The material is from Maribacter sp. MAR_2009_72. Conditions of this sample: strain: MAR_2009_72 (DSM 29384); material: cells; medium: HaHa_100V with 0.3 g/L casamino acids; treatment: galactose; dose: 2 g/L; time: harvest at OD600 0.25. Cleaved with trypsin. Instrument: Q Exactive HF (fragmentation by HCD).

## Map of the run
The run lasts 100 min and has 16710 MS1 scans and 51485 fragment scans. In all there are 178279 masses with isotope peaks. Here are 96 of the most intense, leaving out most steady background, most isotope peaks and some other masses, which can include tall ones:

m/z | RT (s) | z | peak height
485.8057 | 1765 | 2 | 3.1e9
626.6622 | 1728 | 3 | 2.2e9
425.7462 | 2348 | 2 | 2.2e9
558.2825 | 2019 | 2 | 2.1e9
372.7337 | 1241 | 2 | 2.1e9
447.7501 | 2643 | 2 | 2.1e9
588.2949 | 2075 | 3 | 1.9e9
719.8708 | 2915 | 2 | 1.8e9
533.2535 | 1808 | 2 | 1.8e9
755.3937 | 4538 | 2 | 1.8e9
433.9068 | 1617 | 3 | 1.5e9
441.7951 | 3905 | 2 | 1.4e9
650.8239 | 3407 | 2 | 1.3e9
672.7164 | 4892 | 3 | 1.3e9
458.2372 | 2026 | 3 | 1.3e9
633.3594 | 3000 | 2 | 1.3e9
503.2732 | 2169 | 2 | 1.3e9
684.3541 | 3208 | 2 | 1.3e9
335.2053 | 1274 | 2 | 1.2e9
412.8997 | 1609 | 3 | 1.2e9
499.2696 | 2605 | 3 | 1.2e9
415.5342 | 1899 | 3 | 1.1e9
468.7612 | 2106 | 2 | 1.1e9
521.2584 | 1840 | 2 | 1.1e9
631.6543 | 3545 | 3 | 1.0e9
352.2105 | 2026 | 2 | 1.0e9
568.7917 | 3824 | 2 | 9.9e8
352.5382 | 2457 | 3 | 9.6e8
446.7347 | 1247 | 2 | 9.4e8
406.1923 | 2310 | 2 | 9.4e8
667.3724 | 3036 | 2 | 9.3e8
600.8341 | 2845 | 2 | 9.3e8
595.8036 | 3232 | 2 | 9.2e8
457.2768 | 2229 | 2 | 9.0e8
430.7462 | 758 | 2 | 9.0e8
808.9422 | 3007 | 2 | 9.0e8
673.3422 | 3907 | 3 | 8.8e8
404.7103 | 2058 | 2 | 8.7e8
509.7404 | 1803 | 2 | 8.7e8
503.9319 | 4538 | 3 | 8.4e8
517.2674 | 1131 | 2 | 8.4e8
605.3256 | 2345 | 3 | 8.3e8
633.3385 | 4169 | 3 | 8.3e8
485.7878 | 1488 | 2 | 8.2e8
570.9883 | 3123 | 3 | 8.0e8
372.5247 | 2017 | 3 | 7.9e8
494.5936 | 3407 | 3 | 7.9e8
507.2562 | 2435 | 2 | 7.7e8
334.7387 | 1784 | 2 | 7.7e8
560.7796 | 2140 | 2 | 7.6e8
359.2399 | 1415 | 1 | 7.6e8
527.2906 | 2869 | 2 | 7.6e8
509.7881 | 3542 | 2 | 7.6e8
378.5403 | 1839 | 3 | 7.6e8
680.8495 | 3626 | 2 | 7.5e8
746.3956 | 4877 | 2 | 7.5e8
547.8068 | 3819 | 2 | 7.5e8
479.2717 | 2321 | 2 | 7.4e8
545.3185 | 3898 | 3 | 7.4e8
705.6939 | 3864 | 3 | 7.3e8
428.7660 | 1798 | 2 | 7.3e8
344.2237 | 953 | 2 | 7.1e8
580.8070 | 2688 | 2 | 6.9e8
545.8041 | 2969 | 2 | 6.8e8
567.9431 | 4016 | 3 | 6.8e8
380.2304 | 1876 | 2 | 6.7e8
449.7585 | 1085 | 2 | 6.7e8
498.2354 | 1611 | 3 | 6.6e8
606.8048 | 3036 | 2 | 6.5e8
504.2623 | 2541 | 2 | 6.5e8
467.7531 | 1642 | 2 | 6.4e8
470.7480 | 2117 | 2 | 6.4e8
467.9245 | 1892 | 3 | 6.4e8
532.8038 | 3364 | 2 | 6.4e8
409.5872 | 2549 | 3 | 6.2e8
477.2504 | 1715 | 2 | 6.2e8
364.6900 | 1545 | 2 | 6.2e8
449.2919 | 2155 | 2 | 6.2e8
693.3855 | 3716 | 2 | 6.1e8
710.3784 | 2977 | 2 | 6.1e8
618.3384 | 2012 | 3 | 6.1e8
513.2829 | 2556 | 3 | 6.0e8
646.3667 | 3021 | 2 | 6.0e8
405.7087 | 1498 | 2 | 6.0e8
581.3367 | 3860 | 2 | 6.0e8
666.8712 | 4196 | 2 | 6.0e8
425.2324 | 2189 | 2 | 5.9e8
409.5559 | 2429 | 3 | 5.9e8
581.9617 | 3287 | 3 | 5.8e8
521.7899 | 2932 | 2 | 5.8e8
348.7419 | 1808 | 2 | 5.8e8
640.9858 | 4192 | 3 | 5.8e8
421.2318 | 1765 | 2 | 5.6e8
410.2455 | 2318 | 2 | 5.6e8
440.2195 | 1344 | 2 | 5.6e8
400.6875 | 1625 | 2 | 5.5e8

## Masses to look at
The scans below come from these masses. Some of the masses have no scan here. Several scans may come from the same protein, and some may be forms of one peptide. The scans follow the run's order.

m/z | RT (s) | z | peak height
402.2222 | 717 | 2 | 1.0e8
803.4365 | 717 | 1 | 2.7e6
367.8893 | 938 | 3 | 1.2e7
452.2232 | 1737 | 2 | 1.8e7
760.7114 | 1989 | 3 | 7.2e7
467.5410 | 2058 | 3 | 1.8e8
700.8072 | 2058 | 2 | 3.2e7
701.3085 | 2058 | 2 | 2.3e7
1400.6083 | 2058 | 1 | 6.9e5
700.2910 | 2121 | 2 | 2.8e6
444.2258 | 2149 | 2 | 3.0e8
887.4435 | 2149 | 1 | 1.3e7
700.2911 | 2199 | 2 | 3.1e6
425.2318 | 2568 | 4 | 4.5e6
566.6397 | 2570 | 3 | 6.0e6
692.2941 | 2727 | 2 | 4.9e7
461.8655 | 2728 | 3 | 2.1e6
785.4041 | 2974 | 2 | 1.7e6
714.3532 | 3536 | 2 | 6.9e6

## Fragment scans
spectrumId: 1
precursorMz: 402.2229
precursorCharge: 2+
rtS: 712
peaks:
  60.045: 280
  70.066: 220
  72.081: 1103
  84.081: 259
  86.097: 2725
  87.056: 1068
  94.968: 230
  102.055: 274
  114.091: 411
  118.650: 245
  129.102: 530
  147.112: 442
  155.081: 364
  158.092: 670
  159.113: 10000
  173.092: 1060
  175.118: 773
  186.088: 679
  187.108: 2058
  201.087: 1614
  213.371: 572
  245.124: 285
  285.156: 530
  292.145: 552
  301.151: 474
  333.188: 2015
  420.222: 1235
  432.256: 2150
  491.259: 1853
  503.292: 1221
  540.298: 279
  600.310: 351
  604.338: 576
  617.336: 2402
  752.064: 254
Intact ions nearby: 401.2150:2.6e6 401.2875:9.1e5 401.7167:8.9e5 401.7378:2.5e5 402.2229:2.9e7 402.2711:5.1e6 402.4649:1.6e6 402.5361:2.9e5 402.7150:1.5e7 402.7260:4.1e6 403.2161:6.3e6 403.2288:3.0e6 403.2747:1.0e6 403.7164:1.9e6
Ranking: {"SVNAVASR": "99%"}
From: Large ribosomal subunit protein bL20 (rplT, A0A1H4PXF9, Maribacter dokdonensis)
Fragment assignments: y1 (175.12); y3 (333.19); y4 (432.26); y5 (503.29); y6 (617.34); b2 (187.11); b3 (301.15); y1-17 (158.09); y2-17 (245.12); y6-17 (600.31); a1 (60.05); a2 (159.11); int. NA (186.09); int. VNA (285.16); Imm-V (72.08); Imm-N (87.06)

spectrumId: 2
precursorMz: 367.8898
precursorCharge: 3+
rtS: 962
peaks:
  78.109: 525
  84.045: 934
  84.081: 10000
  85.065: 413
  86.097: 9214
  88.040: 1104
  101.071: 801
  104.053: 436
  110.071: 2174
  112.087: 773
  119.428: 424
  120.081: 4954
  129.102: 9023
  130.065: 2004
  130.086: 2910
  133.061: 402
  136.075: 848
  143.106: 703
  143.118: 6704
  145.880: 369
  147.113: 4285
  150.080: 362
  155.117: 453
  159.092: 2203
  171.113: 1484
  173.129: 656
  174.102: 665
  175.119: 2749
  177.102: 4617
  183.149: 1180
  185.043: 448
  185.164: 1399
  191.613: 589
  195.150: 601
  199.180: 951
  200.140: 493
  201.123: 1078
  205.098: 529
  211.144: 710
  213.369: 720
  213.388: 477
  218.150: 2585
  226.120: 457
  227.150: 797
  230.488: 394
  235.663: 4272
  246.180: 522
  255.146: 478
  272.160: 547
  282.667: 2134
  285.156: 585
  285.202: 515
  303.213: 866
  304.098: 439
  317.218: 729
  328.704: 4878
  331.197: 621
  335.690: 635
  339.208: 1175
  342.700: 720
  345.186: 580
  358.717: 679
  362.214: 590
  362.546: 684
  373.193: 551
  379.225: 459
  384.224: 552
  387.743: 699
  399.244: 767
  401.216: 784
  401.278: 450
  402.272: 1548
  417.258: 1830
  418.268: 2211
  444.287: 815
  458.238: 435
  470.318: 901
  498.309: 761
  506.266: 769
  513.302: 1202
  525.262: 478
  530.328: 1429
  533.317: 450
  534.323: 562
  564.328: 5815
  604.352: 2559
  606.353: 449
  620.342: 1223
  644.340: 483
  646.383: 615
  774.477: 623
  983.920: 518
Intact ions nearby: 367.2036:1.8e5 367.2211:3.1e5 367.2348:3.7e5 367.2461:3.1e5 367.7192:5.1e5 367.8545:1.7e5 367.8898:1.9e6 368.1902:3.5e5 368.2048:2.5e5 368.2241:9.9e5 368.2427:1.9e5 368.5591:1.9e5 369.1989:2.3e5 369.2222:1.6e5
Ranking: {"RKNVWTVAK": "99%"}
From: Large ribosomal subunit protein bL20 (rplT, A0A1H4PXF9, Maribacter dokdonensis)
Fragment assignments: y1 (147.11); y2 (218.15); y3 (317.22); y4 (418.27); y5 (604.35); b2 (285.20); b2^2 (143.11); b3 (399.24); b4 (498.31); b5^2 (342.70); y1-18 (129.10); y1-17 (130.09); y2-18 (200.14); y2-17 (201.12); b3-17^2 (191.61); b6-18^2 (384.22); a4 (470.32); p-17^3 (362.21); Imm-K-17 (84.08); Imm-R-17 (112.09); Imm-W (159.09); p-17^3 13C (362.55)

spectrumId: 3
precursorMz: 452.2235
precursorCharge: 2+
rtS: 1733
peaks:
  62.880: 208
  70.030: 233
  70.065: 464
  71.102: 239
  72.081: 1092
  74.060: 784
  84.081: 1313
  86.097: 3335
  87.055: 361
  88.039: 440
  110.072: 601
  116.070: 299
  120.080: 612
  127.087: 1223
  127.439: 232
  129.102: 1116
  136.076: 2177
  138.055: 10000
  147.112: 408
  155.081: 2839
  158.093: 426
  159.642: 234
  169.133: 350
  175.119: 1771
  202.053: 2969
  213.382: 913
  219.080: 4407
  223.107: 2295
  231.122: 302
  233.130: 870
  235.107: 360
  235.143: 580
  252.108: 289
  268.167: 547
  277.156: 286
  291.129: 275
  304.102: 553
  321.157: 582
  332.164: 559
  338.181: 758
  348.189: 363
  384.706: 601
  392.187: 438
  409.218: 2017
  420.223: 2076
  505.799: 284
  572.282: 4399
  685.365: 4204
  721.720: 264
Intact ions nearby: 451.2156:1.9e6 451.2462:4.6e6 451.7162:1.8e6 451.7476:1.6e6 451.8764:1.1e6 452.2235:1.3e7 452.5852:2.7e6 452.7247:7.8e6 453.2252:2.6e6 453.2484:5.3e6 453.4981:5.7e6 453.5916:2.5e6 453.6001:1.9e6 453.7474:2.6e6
Ranking: {"AM(ox)LYAYR": "99%"}
From: Large ribosomal subunit protein bL20 (rplT, A0A1H4PXF9, Maribacter dokdonensis)
Fragment assignments: y1 (175.12); y2 (338.18); y3 (409.22); y4 (572.28); y5 (685.37); b2 (219.08); b3 (332.16); y1-17 (158.09); y2-17 (321.16); b2-64 (155.08); b3-64 (268.17); p-64^2 (420.22); int. YA (235.11); int. LY (277.16); int. LYA (348.19); Imm-L/I (86.10); Imm-Y (136.08)

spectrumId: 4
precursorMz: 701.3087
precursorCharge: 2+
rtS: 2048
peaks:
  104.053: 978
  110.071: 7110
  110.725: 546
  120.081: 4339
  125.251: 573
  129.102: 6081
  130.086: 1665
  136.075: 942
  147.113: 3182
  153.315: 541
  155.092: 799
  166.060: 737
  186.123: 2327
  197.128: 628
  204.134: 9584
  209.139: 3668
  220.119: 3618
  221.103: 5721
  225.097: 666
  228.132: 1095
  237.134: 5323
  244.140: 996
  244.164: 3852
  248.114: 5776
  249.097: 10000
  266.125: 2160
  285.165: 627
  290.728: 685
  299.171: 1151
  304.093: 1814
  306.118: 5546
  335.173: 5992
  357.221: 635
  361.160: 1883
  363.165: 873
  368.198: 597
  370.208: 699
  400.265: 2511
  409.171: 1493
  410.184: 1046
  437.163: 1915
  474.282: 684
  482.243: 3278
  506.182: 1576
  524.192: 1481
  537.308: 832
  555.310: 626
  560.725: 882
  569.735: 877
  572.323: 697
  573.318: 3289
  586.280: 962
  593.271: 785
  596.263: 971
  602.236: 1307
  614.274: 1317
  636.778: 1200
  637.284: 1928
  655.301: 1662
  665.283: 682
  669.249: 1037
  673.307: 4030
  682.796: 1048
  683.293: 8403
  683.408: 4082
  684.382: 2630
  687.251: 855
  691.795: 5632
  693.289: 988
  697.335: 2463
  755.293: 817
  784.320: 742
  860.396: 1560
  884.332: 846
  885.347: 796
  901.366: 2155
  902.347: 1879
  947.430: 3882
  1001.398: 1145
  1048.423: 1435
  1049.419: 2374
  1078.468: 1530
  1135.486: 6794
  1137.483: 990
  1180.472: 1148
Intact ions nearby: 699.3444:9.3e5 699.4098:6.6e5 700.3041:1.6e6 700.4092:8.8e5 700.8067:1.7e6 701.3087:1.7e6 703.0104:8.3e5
Ranking: {"QHGMSYSQFMGK at M+1": "99%"}
From: Large ribosomal subunit protein bL20 (rplT, A0A1H4PXF9, Maribacter dokdonensis)
Fragment assignments: y1 (147.11); y2 (204.13); y3 (335.17); y4 (482.24); y6 (697.34); y7 (860.40); y8 (947.43); y9 (1078.47); y10 (1135.49); y11^2 (636.78); b2 (266.13); y1-18 (129.10); y1-17 (130.09); y2-18 (186.12); y5-17 (593.27); b2-18 (248.11); b2-17 (249.10); b3-17 (306.12); b4-17 (437.16); b5-17 (524.19); b6-17 (687.25); b8-18 (901.37); b8-17 (902.35); b9-18 (1048.42); b9-17 (1049.42); p-18^2 (691.80); int. SQF (363.17); Imm-M (104.05); Imm-H (110.07); Imm-F (120.08); Imm-Y (136.08); y11^2 13C (637.28)

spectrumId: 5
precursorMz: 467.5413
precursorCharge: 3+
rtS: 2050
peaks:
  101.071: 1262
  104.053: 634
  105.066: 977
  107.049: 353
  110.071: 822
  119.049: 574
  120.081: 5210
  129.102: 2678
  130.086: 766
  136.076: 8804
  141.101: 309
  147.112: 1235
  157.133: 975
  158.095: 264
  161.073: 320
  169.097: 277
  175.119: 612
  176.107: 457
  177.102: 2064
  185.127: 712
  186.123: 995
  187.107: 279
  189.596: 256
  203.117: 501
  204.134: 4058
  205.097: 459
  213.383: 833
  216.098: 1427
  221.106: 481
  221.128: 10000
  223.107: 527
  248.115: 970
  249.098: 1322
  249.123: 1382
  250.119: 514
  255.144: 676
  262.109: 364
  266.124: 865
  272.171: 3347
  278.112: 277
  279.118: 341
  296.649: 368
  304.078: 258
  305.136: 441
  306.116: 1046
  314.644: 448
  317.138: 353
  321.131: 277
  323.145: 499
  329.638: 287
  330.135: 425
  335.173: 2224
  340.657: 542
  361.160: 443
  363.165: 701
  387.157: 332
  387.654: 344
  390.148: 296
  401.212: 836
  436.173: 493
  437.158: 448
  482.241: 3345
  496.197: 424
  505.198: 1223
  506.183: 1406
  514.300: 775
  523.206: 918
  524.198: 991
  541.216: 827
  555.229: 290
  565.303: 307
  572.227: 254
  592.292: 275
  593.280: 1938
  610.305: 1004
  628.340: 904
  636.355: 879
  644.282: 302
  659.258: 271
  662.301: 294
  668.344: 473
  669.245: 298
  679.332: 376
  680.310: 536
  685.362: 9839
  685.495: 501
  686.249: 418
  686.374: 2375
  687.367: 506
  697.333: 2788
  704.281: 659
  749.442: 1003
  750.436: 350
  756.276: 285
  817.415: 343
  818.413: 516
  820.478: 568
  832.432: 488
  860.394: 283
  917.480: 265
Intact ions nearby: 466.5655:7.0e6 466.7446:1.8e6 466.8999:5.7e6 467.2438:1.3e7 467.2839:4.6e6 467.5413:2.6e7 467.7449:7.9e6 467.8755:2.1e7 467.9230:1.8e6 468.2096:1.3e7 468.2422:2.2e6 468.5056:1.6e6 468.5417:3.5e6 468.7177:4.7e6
Ranking: {"QHGMSYSQFMGK": "99%"}
From: Large ribosomal subunit protein bL20 (rplT, A0A1H4PXF9, Maribacter dokdonensis)
Fragment assignments: y1 (147.11); y2 (204.13); y3 (335.17); y4 (482.24); y5 (610.31); y6 (697.33); y7 (860.39); b2 (266.12); b3 (323.15); b5 (541.22); b6 (704.28); y1-18 (129.10); y1-17 (130.09); y2-18 (186.12); y2-17 (187.11); y6-17 (680.31); y6-17^2 (340.66); b2-18 (248.12); b2-17 (249.10); b3-18 (305.14); b3-17 (306.12); b4-18 (436.17); b4-17 (437.16); b5-18 (523.21); b5-18^2 (262.11); b7-18^2 (387.16); a1 (101.07); int. SQ (216.10); int. SQF (363.17); Imm-M (104.05); Imm-H (110.07); Imm-F (120.08); Imm-Y (136.08)
Probably co-isolated: TFGNLEPR, charge 2, m/z 467.24; its peaks: y1 (175.12); b2 (249.12); y2 (272.17); y3 (401.21); y4 (514.30); y5 (628.34); y6 (685.36); y7 (832.43)

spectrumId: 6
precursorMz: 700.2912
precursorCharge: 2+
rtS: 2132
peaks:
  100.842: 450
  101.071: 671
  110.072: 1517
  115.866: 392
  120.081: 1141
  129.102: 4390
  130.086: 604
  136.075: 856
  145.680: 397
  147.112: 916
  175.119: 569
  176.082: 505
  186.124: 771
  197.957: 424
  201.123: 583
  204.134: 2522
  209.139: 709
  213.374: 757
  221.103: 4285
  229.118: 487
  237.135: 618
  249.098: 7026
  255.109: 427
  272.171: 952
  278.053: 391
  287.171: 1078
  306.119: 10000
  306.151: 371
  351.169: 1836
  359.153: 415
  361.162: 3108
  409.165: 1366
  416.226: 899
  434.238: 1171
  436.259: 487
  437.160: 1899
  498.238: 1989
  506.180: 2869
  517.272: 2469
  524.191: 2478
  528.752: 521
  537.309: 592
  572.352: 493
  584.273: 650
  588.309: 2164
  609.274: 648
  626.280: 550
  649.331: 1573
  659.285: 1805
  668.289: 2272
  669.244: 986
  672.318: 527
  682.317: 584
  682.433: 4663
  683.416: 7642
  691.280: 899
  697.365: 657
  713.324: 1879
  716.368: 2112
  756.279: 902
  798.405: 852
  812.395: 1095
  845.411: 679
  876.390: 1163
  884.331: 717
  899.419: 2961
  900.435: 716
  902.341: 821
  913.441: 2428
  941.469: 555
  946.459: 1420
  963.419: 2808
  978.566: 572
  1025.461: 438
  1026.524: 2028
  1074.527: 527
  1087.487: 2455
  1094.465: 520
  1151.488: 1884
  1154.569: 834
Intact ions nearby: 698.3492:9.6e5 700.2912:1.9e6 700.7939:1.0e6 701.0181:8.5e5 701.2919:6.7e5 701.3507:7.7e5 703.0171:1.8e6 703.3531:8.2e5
Ranking: {"(pyro)-QHGMSYSQFM(ox)GK": "99%"}
From: Large ribosomal subunit protein bL20 (rplT, A0A1H4PXF9, Maribacter dokdonensis)
Fragment assignments: y1 (147.11); y2 (204.13); y3 (351.17); y4 (498.24); y6 (713.32); y7 (876.39); y8 (963.42); y9 (1094.47); y10 (1151.49); b2 (249.10); b3 (306.12); b4 (437.16); b5 (524.19); b8 (902.34); y1-18 (129.10); y1-17 (130.09); y2-18 (186.12); y3-64 (287.17); y4-64 (434.24); y5-17 (609.27); y6-64 (649.33); y7-64 (812.40); y8-64 (899.42); y10-64 (1087.49); b5-18 (506.18); b6-18 (669.24); b7-18 (756.28); b8-18 (884.33); a2 (221.10); a4 (409.17); p-64^2 (668.29); p-18^2 (691.28); Imm-Q (101.07); Imm-H (110.07); Imm-F (120.08); Imm-Y (136.08)
Probably co-isolated: DRPQSITDLQTEQATGSPR, charge 3, m/z 700.68; its peaks: y1 (175.12); y2 (272.17); y4 (416.23); y5 (517.27); b5 (584.27); y6 (588.31); b6 (697.37); y7 (716.37); b7 (798.41); y8 (845.41); b8 (913.44); y9 (946.46); b9 (1026.52)

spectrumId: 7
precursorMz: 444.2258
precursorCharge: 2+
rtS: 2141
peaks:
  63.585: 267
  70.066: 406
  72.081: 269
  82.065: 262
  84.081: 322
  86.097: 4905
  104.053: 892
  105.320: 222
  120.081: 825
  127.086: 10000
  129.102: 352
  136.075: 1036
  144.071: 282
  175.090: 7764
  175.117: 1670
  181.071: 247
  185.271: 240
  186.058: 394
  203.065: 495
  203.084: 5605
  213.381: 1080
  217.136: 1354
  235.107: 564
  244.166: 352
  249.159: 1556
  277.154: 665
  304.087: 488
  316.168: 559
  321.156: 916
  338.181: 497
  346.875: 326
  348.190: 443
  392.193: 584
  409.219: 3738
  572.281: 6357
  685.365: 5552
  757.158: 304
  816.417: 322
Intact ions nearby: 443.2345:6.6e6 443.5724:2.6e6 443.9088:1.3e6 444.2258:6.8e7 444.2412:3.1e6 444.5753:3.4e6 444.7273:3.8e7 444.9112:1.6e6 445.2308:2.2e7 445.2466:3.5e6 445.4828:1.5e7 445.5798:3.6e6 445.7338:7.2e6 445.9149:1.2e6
Against scan 3, this peptide measures about 16.00 Da lighter. The peaks in common include scan 3's y1, y2, y3, y4 and y5. Shifted by that mass: scan 3's b2 to 203.08, b3 to 316.17.
Ranking: {"AMLYAYR": "99%"}
From: Large ribosomal subunit protein bL20 (rplT, A0A1H4PXF9, Maribacter dokdonensis)
Fragment assignments: y1 (175.12); y2 (338.18); y3 (409.22); y4 (572.28); y5 (685.37); b2 (203.08); b3 (316.17); y2-17 (321.16); y3-17 (392.19); a2 (175.09); int. YA (235.11); int. LY-28 (249.16); int. LY (277.15); int. LYA (348.19); Imm-L/I (86.10); Imm-M (104.05); Imm-Y (136.08)

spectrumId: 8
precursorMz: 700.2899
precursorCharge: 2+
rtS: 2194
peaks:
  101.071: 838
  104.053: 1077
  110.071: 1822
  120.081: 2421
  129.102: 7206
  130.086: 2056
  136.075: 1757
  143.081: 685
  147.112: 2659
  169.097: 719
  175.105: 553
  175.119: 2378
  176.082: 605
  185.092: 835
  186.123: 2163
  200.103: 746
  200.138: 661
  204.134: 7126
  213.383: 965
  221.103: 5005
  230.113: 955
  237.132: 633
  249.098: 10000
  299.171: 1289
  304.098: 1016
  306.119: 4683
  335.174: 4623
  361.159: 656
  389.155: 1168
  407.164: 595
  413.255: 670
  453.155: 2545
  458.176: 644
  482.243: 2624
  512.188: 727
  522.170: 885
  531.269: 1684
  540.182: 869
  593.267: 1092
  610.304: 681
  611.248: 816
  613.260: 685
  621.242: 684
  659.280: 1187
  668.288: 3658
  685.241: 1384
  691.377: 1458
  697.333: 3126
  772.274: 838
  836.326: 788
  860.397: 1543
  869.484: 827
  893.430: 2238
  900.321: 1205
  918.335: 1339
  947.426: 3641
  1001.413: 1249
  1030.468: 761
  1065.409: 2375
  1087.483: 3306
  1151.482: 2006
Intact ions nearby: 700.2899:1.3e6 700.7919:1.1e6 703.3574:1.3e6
The same precursor as scan 6. A modification may sit on another residue here, which would move the fragments between the two sites. Shared peaks include that scan's b2, b3, y1, y2 and y10.
Ranking: {"(pyro)-QHGM(ox)SYSQFMGK": "99%"}
From: Large ribosomal subunit protein bL20 (rplT, A0A1H4PXF9, Maribacter dokdonensis)
Fragment assignments: y1 (147.11); y2 (204.13); y3 (335.17); y4 (482.24); y5 (610.30); y6 (697.33); y7 (860.40); y8 (947.43); y10 (1151.48); b2 (249.10); b3 (306.12); b4 (453.16); b5 (540.18); b8 (918.34); b9 (1065.41); y1-18 (129.10); y1-17 (130.09); y2-18 (186.12); y9-64 (1030.47); y10-64 (1087.48); b4-64 (389.16); b5-18 (522.17); b6-18 (685.24); b7-18 (772.27); b8-18 (900.32); b9-64 (1001.41); a2 (221.10); a5 (512.19); p-64^2 (668.29); Imm-Q (101.07); Imm-M (104.05); Imm-H (110.07); Imm-F (120.08); Imm-Y (136.08)

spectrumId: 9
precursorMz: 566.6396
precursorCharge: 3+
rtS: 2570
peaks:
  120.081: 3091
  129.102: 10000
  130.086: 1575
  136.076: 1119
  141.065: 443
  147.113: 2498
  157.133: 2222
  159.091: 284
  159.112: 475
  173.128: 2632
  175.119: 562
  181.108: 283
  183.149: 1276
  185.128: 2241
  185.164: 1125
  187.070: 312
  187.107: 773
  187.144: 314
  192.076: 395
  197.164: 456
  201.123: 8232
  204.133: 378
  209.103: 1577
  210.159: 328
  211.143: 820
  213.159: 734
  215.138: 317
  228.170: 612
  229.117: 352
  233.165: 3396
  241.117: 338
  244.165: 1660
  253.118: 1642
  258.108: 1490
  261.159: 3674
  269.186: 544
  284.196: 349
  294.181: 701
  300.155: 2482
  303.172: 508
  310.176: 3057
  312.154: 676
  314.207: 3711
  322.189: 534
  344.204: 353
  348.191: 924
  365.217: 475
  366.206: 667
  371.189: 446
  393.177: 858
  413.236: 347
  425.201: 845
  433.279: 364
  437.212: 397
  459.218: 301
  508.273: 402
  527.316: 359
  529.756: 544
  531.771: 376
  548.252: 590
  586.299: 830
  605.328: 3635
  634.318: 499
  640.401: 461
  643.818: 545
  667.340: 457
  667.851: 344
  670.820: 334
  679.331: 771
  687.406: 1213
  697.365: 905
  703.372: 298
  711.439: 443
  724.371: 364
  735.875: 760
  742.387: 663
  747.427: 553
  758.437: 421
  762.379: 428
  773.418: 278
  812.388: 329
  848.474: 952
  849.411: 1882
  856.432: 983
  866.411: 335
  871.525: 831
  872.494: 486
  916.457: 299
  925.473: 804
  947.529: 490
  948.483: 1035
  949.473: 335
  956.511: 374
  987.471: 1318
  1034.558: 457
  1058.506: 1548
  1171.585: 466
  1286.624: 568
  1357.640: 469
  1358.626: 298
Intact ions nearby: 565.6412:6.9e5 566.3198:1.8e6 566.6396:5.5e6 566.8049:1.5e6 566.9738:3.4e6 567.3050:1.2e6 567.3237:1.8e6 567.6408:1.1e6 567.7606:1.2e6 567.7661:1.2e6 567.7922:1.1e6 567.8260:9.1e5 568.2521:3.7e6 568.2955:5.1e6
Ranking: {"KVLADLAMNHPE(me)AFK": "90%"}
From: a variant or close relative of Large ribosomal subunit protein bL20 (rplT, A0A1H4PXF9, Maribacter dokdonensis)
Fragment assignments: y1 (147.11); y2 (294.18); y3 (365.22); y4 (508.27); y5 (605.33); y5^2 (303.17); y6 (742.39); y7 (856.43); y8 (987.47); y9 (1058.51); y9^2 (529.76); y10 (1171.59); y10^2 (586.30); y11 (1286.62); y11^2 (643.82); y12 (1357.64); y12^2 (679.33); y13^2 (735.88); b2 (228.17); b5 (527.32); b6 (640.40); b7 (711.44); b9 (956.51); y1-18 (129.10); y1-17 (130.09); y3-17 (348.19); y6-18 (724.37); y12-17^2 (670.82); b2-18 (210.16); b2-17 (211.14); int. VLA (284.20); int. LAD (300.16); int. PE(me)A (312.15); int. ADLA (371.19); int. LADL (413.24); Imm-F (120.08)

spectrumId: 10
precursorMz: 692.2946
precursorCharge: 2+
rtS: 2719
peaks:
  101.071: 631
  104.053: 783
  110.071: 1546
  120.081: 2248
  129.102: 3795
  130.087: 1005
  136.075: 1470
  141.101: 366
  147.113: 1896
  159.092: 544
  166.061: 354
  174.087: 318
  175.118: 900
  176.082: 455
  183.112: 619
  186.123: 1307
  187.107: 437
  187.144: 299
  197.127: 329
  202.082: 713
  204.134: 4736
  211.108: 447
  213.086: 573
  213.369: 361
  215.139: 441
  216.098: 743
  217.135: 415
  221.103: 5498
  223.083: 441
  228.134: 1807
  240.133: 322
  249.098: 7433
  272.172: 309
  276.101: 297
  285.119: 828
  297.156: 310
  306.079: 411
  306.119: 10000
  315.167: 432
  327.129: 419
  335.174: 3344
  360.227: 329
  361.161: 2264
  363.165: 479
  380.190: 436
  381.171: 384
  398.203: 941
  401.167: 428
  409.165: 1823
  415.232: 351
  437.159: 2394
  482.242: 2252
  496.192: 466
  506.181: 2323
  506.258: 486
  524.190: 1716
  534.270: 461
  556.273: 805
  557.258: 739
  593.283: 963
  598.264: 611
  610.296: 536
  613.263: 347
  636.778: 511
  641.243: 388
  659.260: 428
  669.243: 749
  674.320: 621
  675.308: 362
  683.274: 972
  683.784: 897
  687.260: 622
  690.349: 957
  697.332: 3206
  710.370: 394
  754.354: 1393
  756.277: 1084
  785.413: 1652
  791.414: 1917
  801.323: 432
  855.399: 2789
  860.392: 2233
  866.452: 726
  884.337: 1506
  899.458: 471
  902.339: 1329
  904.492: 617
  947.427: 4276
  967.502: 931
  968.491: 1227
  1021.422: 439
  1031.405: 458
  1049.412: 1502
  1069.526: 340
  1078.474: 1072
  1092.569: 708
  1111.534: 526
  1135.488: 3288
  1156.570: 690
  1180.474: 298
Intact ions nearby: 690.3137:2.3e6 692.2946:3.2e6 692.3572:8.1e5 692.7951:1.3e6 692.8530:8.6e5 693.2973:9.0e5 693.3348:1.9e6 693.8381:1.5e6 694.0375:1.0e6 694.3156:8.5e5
Compared with scan 8, the neutral mass is about 15.99 Da lighter. The peaks in common include that scan's y1, y2, y3, y4, y5, y6, y7 and y8. Moved by the same mass: that scan's b4 to 437.16, b5 to 524.19, b8 to 902.34, b9 to 1049.41, y10 to 1135.49.
Ranking: {"(pyro)-QHGMSYSQFMGK": "99%"}
From: Large ribosomal subunit protein bL20 (rplT, A0A1H4PXF9, Maribacter dokdonensis)
Fragment assignments: y1 (147.11); y2 (204.13); y3 (335.17); y4 (482.24); y5 (610.30); y6 (697.33); y7 (860.39); y8 (947.43); y9 (1078.47); y10 (1135.49); y11^2 (636.78); b2 (249.10); b3 (306.12); b4 (437.16); b5 (524.19); b6 (687.26); b8 (902.34); b9 (1049.41); y1-18 (129.10); y1-17 (130.09); y2-18 (186.12); y2-17 (187.11); b5-18 (506.18); b6-18 (669.24); b7-18 (756.28); b8-18 (884.34); b9-18 (1031.41); a2 (221.10); a4 (409.17); a6 (659.26); a9 (1021.42); p-17^2 (683.78); int. SQ (216.10); int. GMS (276.10); int. SQF (363.17); Imm-Q (101.07); Imm-M (104.05); Imm-H (110.07); Imm-F (120.08); Imm-Y (136.08)
Probably co-isolated: LNSTITGVEM(ox)FR, charge 2, m/z 692.35; its peaks: y1 (175.12); b2 (228.13); b3 (315.17); y4 (598.26); y6 (754.35); y7 (855.40); y8 (968.49); y9 (1069.53); y10 (1156.57)

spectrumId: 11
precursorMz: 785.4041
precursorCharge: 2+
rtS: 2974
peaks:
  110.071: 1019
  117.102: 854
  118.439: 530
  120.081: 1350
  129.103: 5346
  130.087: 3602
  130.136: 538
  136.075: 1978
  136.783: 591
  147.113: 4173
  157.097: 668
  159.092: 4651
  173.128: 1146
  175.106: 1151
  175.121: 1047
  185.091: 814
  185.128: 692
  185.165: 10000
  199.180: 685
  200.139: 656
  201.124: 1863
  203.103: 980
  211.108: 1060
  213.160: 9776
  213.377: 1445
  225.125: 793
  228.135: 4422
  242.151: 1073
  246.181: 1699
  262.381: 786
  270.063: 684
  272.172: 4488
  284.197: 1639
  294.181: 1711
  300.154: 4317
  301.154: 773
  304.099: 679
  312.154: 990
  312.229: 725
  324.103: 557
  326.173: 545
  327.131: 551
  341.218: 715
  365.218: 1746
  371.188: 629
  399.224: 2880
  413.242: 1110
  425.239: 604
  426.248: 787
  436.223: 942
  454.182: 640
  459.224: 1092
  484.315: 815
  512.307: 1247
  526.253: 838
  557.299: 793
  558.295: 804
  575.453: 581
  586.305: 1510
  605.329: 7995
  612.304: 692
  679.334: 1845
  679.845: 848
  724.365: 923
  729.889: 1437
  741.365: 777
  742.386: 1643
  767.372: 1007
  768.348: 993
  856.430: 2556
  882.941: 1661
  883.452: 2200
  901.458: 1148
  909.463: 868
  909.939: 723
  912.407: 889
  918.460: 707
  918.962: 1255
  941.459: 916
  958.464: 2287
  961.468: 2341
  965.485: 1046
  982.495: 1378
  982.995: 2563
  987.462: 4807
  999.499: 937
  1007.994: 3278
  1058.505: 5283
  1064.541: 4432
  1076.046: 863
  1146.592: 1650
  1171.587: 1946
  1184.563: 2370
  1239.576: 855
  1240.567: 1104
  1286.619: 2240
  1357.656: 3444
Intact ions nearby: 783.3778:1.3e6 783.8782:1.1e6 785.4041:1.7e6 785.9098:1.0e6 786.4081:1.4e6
Compared with scan 9, this peptide measures about 128.10 Da lighter. Shared peaks include that scan's y7, y8, y9, y10, y10^2, y11, y12 and y12^2. Moved by the same mass: scan 9's b6 to 512.31 (b5 here).
Ranking: {"VLADLAMNHPE(me)AFK": "90%"}
From: a variant or close relative of Large ribosomal subunit protein bL20 (rplT, A0A1H4PXF9, Maribacter dokdonensis)
Fragment assignments: y1 (147.11); y2 (294.18); y3 (365.22); y5 (605.33); y6 (742.39); y7 (856.43); y8 (987.46); y9 (1058.51); y10 (1171.59); y10^2 (586.31); y11 (1286.62); y12 (1357.66); y12^2 (679.33); b2 (213.16); b3 (284.20); b4 (399.22); b5 (512.31); b9 (965.49); y1-18 (129.10); y1-17 (130.09); a2 (185.17); a5 (484.32); int. LA (185.13); int. LAD (300.15); int. PE(me)A (312.15); int. LADL (413.24); int. PE(me)AF (459.22); Imm-H (110.07); Imm-F (120.08)

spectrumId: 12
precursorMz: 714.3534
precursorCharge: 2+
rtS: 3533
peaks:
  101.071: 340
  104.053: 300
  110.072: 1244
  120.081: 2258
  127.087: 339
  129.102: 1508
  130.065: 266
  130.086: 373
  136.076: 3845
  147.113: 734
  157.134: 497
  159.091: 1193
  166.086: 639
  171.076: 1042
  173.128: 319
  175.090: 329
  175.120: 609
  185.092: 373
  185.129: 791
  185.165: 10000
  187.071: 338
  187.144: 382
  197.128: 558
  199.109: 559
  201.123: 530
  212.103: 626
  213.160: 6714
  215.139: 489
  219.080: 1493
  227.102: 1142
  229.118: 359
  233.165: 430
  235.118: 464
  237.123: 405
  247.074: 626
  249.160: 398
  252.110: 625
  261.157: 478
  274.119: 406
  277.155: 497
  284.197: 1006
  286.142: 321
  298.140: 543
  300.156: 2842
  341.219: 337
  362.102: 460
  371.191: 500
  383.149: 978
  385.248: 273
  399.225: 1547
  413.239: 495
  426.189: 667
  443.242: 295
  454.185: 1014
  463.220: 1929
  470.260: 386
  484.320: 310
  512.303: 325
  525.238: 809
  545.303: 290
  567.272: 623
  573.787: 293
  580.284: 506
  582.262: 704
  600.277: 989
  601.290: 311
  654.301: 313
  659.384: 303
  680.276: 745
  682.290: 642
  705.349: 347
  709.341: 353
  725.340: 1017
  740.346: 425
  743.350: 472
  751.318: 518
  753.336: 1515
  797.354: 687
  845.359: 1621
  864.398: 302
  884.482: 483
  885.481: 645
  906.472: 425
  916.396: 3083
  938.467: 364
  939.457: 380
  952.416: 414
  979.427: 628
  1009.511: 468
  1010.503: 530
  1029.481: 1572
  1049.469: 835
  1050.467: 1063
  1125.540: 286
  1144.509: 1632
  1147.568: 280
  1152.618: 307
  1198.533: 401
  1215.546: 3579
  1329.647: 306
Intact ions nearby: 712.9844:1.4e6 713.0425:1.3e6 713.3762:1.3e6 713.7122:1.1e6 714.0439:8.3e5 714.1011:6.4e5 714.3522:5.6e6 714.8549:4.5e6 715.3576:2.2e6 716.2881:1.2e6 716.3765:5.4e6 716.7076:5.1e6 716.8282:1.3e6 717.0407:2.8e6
Relative to scan 11, the neutral mass is about 142.10 Da lighter. Recurring here: scan 11's b2, b3, b4 and b5. Moved by the same mass: that scan's y5 to 463.22 (y4 here), y6 to 600.28 (y5 here), y8 to 845.36 (y7 here), y9 to 916.40 (y8 here), y10 to 1029.48 (y9 here).
Ranking: {"VLADLAMNHPEAF": "99%"}
From: a variant or close relative of Large ribosomal subunit protein bL20 (rplT, A0A1H4PXF9, Maribacter dokdonensis)
Fragment assignments: y1 (166.09); y2 (237.12); y4 (463.22); y5 (600.28); y7 (845.36); y8 (916.40); y9 (1029.48); y10 (1144.51); y11 (1215.55); b2 (213.16); b3 (284.20); b4 (399.23); b5 (512.30); y5-18 (582.26); a2 (185.17); p-18^2 (705.35); int. LA-28 (157.13); int. LA (185.13); int. AD (187.07); int. PE-28 (199.11); int. DL-28 (201.12); int. PE (227.10); int. DL (229.12); int. HP (235.12); int. NH (252.11); int. PEA (298.14); int. LAD (300.16); int. ADLA (371.19); int. MNH (383.15); int. LADL (413.24); int. AMNH (454.19); Imm-M (104.05); Imm-H (110.07); Imm-F (120.08)

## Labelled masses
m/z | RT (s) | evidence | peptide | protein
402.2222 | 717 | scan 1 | SVNAVASR | rplT
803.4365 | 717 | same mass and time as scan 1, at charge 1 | SVNAVASR | rplT
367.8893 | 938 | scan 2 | RKNVWTVAK | rplT
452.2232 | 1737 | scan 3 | AM(ox)LYAYR | rplT
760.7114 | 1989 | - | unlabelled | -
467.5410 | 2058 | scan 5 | QHGMSYSQFMGK | rplT
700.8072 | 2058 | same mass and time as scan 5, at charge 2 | QHGMSYSQFMGK | rplT
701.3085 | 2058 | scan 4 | QHGMSYSQFMGK at M+1 | rplT
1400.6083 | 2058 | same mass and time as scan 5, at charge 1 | QHGMSYSQFMGK | rplT
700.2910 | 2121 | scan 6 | (pyro)-QHGMSYSQFM(ox)GK | rplT
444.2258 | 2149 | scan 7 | AMLYAYR | rplT
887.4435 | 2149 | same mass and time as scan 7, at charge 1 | AMLYAYR | rplT
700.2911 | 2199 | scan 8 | (pyro)-QHGM(ox)SYSQFMGK | rplT
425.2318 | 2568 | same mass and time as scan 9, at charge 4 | KVLADLAMNHPE(me)AFK | a variant or close relative of rplT
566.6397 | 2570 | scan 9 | KVLADLAMNHPE(me)AFK | a variant or close relative of rplT
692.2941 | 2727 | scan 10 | (pyro)-QHGMSYSQFMGK | rplT
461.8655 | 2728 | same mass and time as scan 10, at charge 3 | (pyro)-QHGMSYSQFMGK | rplT
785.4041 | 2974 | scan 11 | VLADLAMNHPE(me)AFK | a variant or close relative of rplT
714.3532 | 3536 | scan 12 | VLADLAMNHPEAF | a variant or close relative of rplT

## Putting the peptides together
- Scans 1, 2, 3, 4, 5, 6, 7, 8, 9, 10, 11 and 12: 7 peptides of Large ribosomal subunit protein bL20 (rplT, A0A1H4PXF9, Maribacter dokdonensis) or of its close relatives.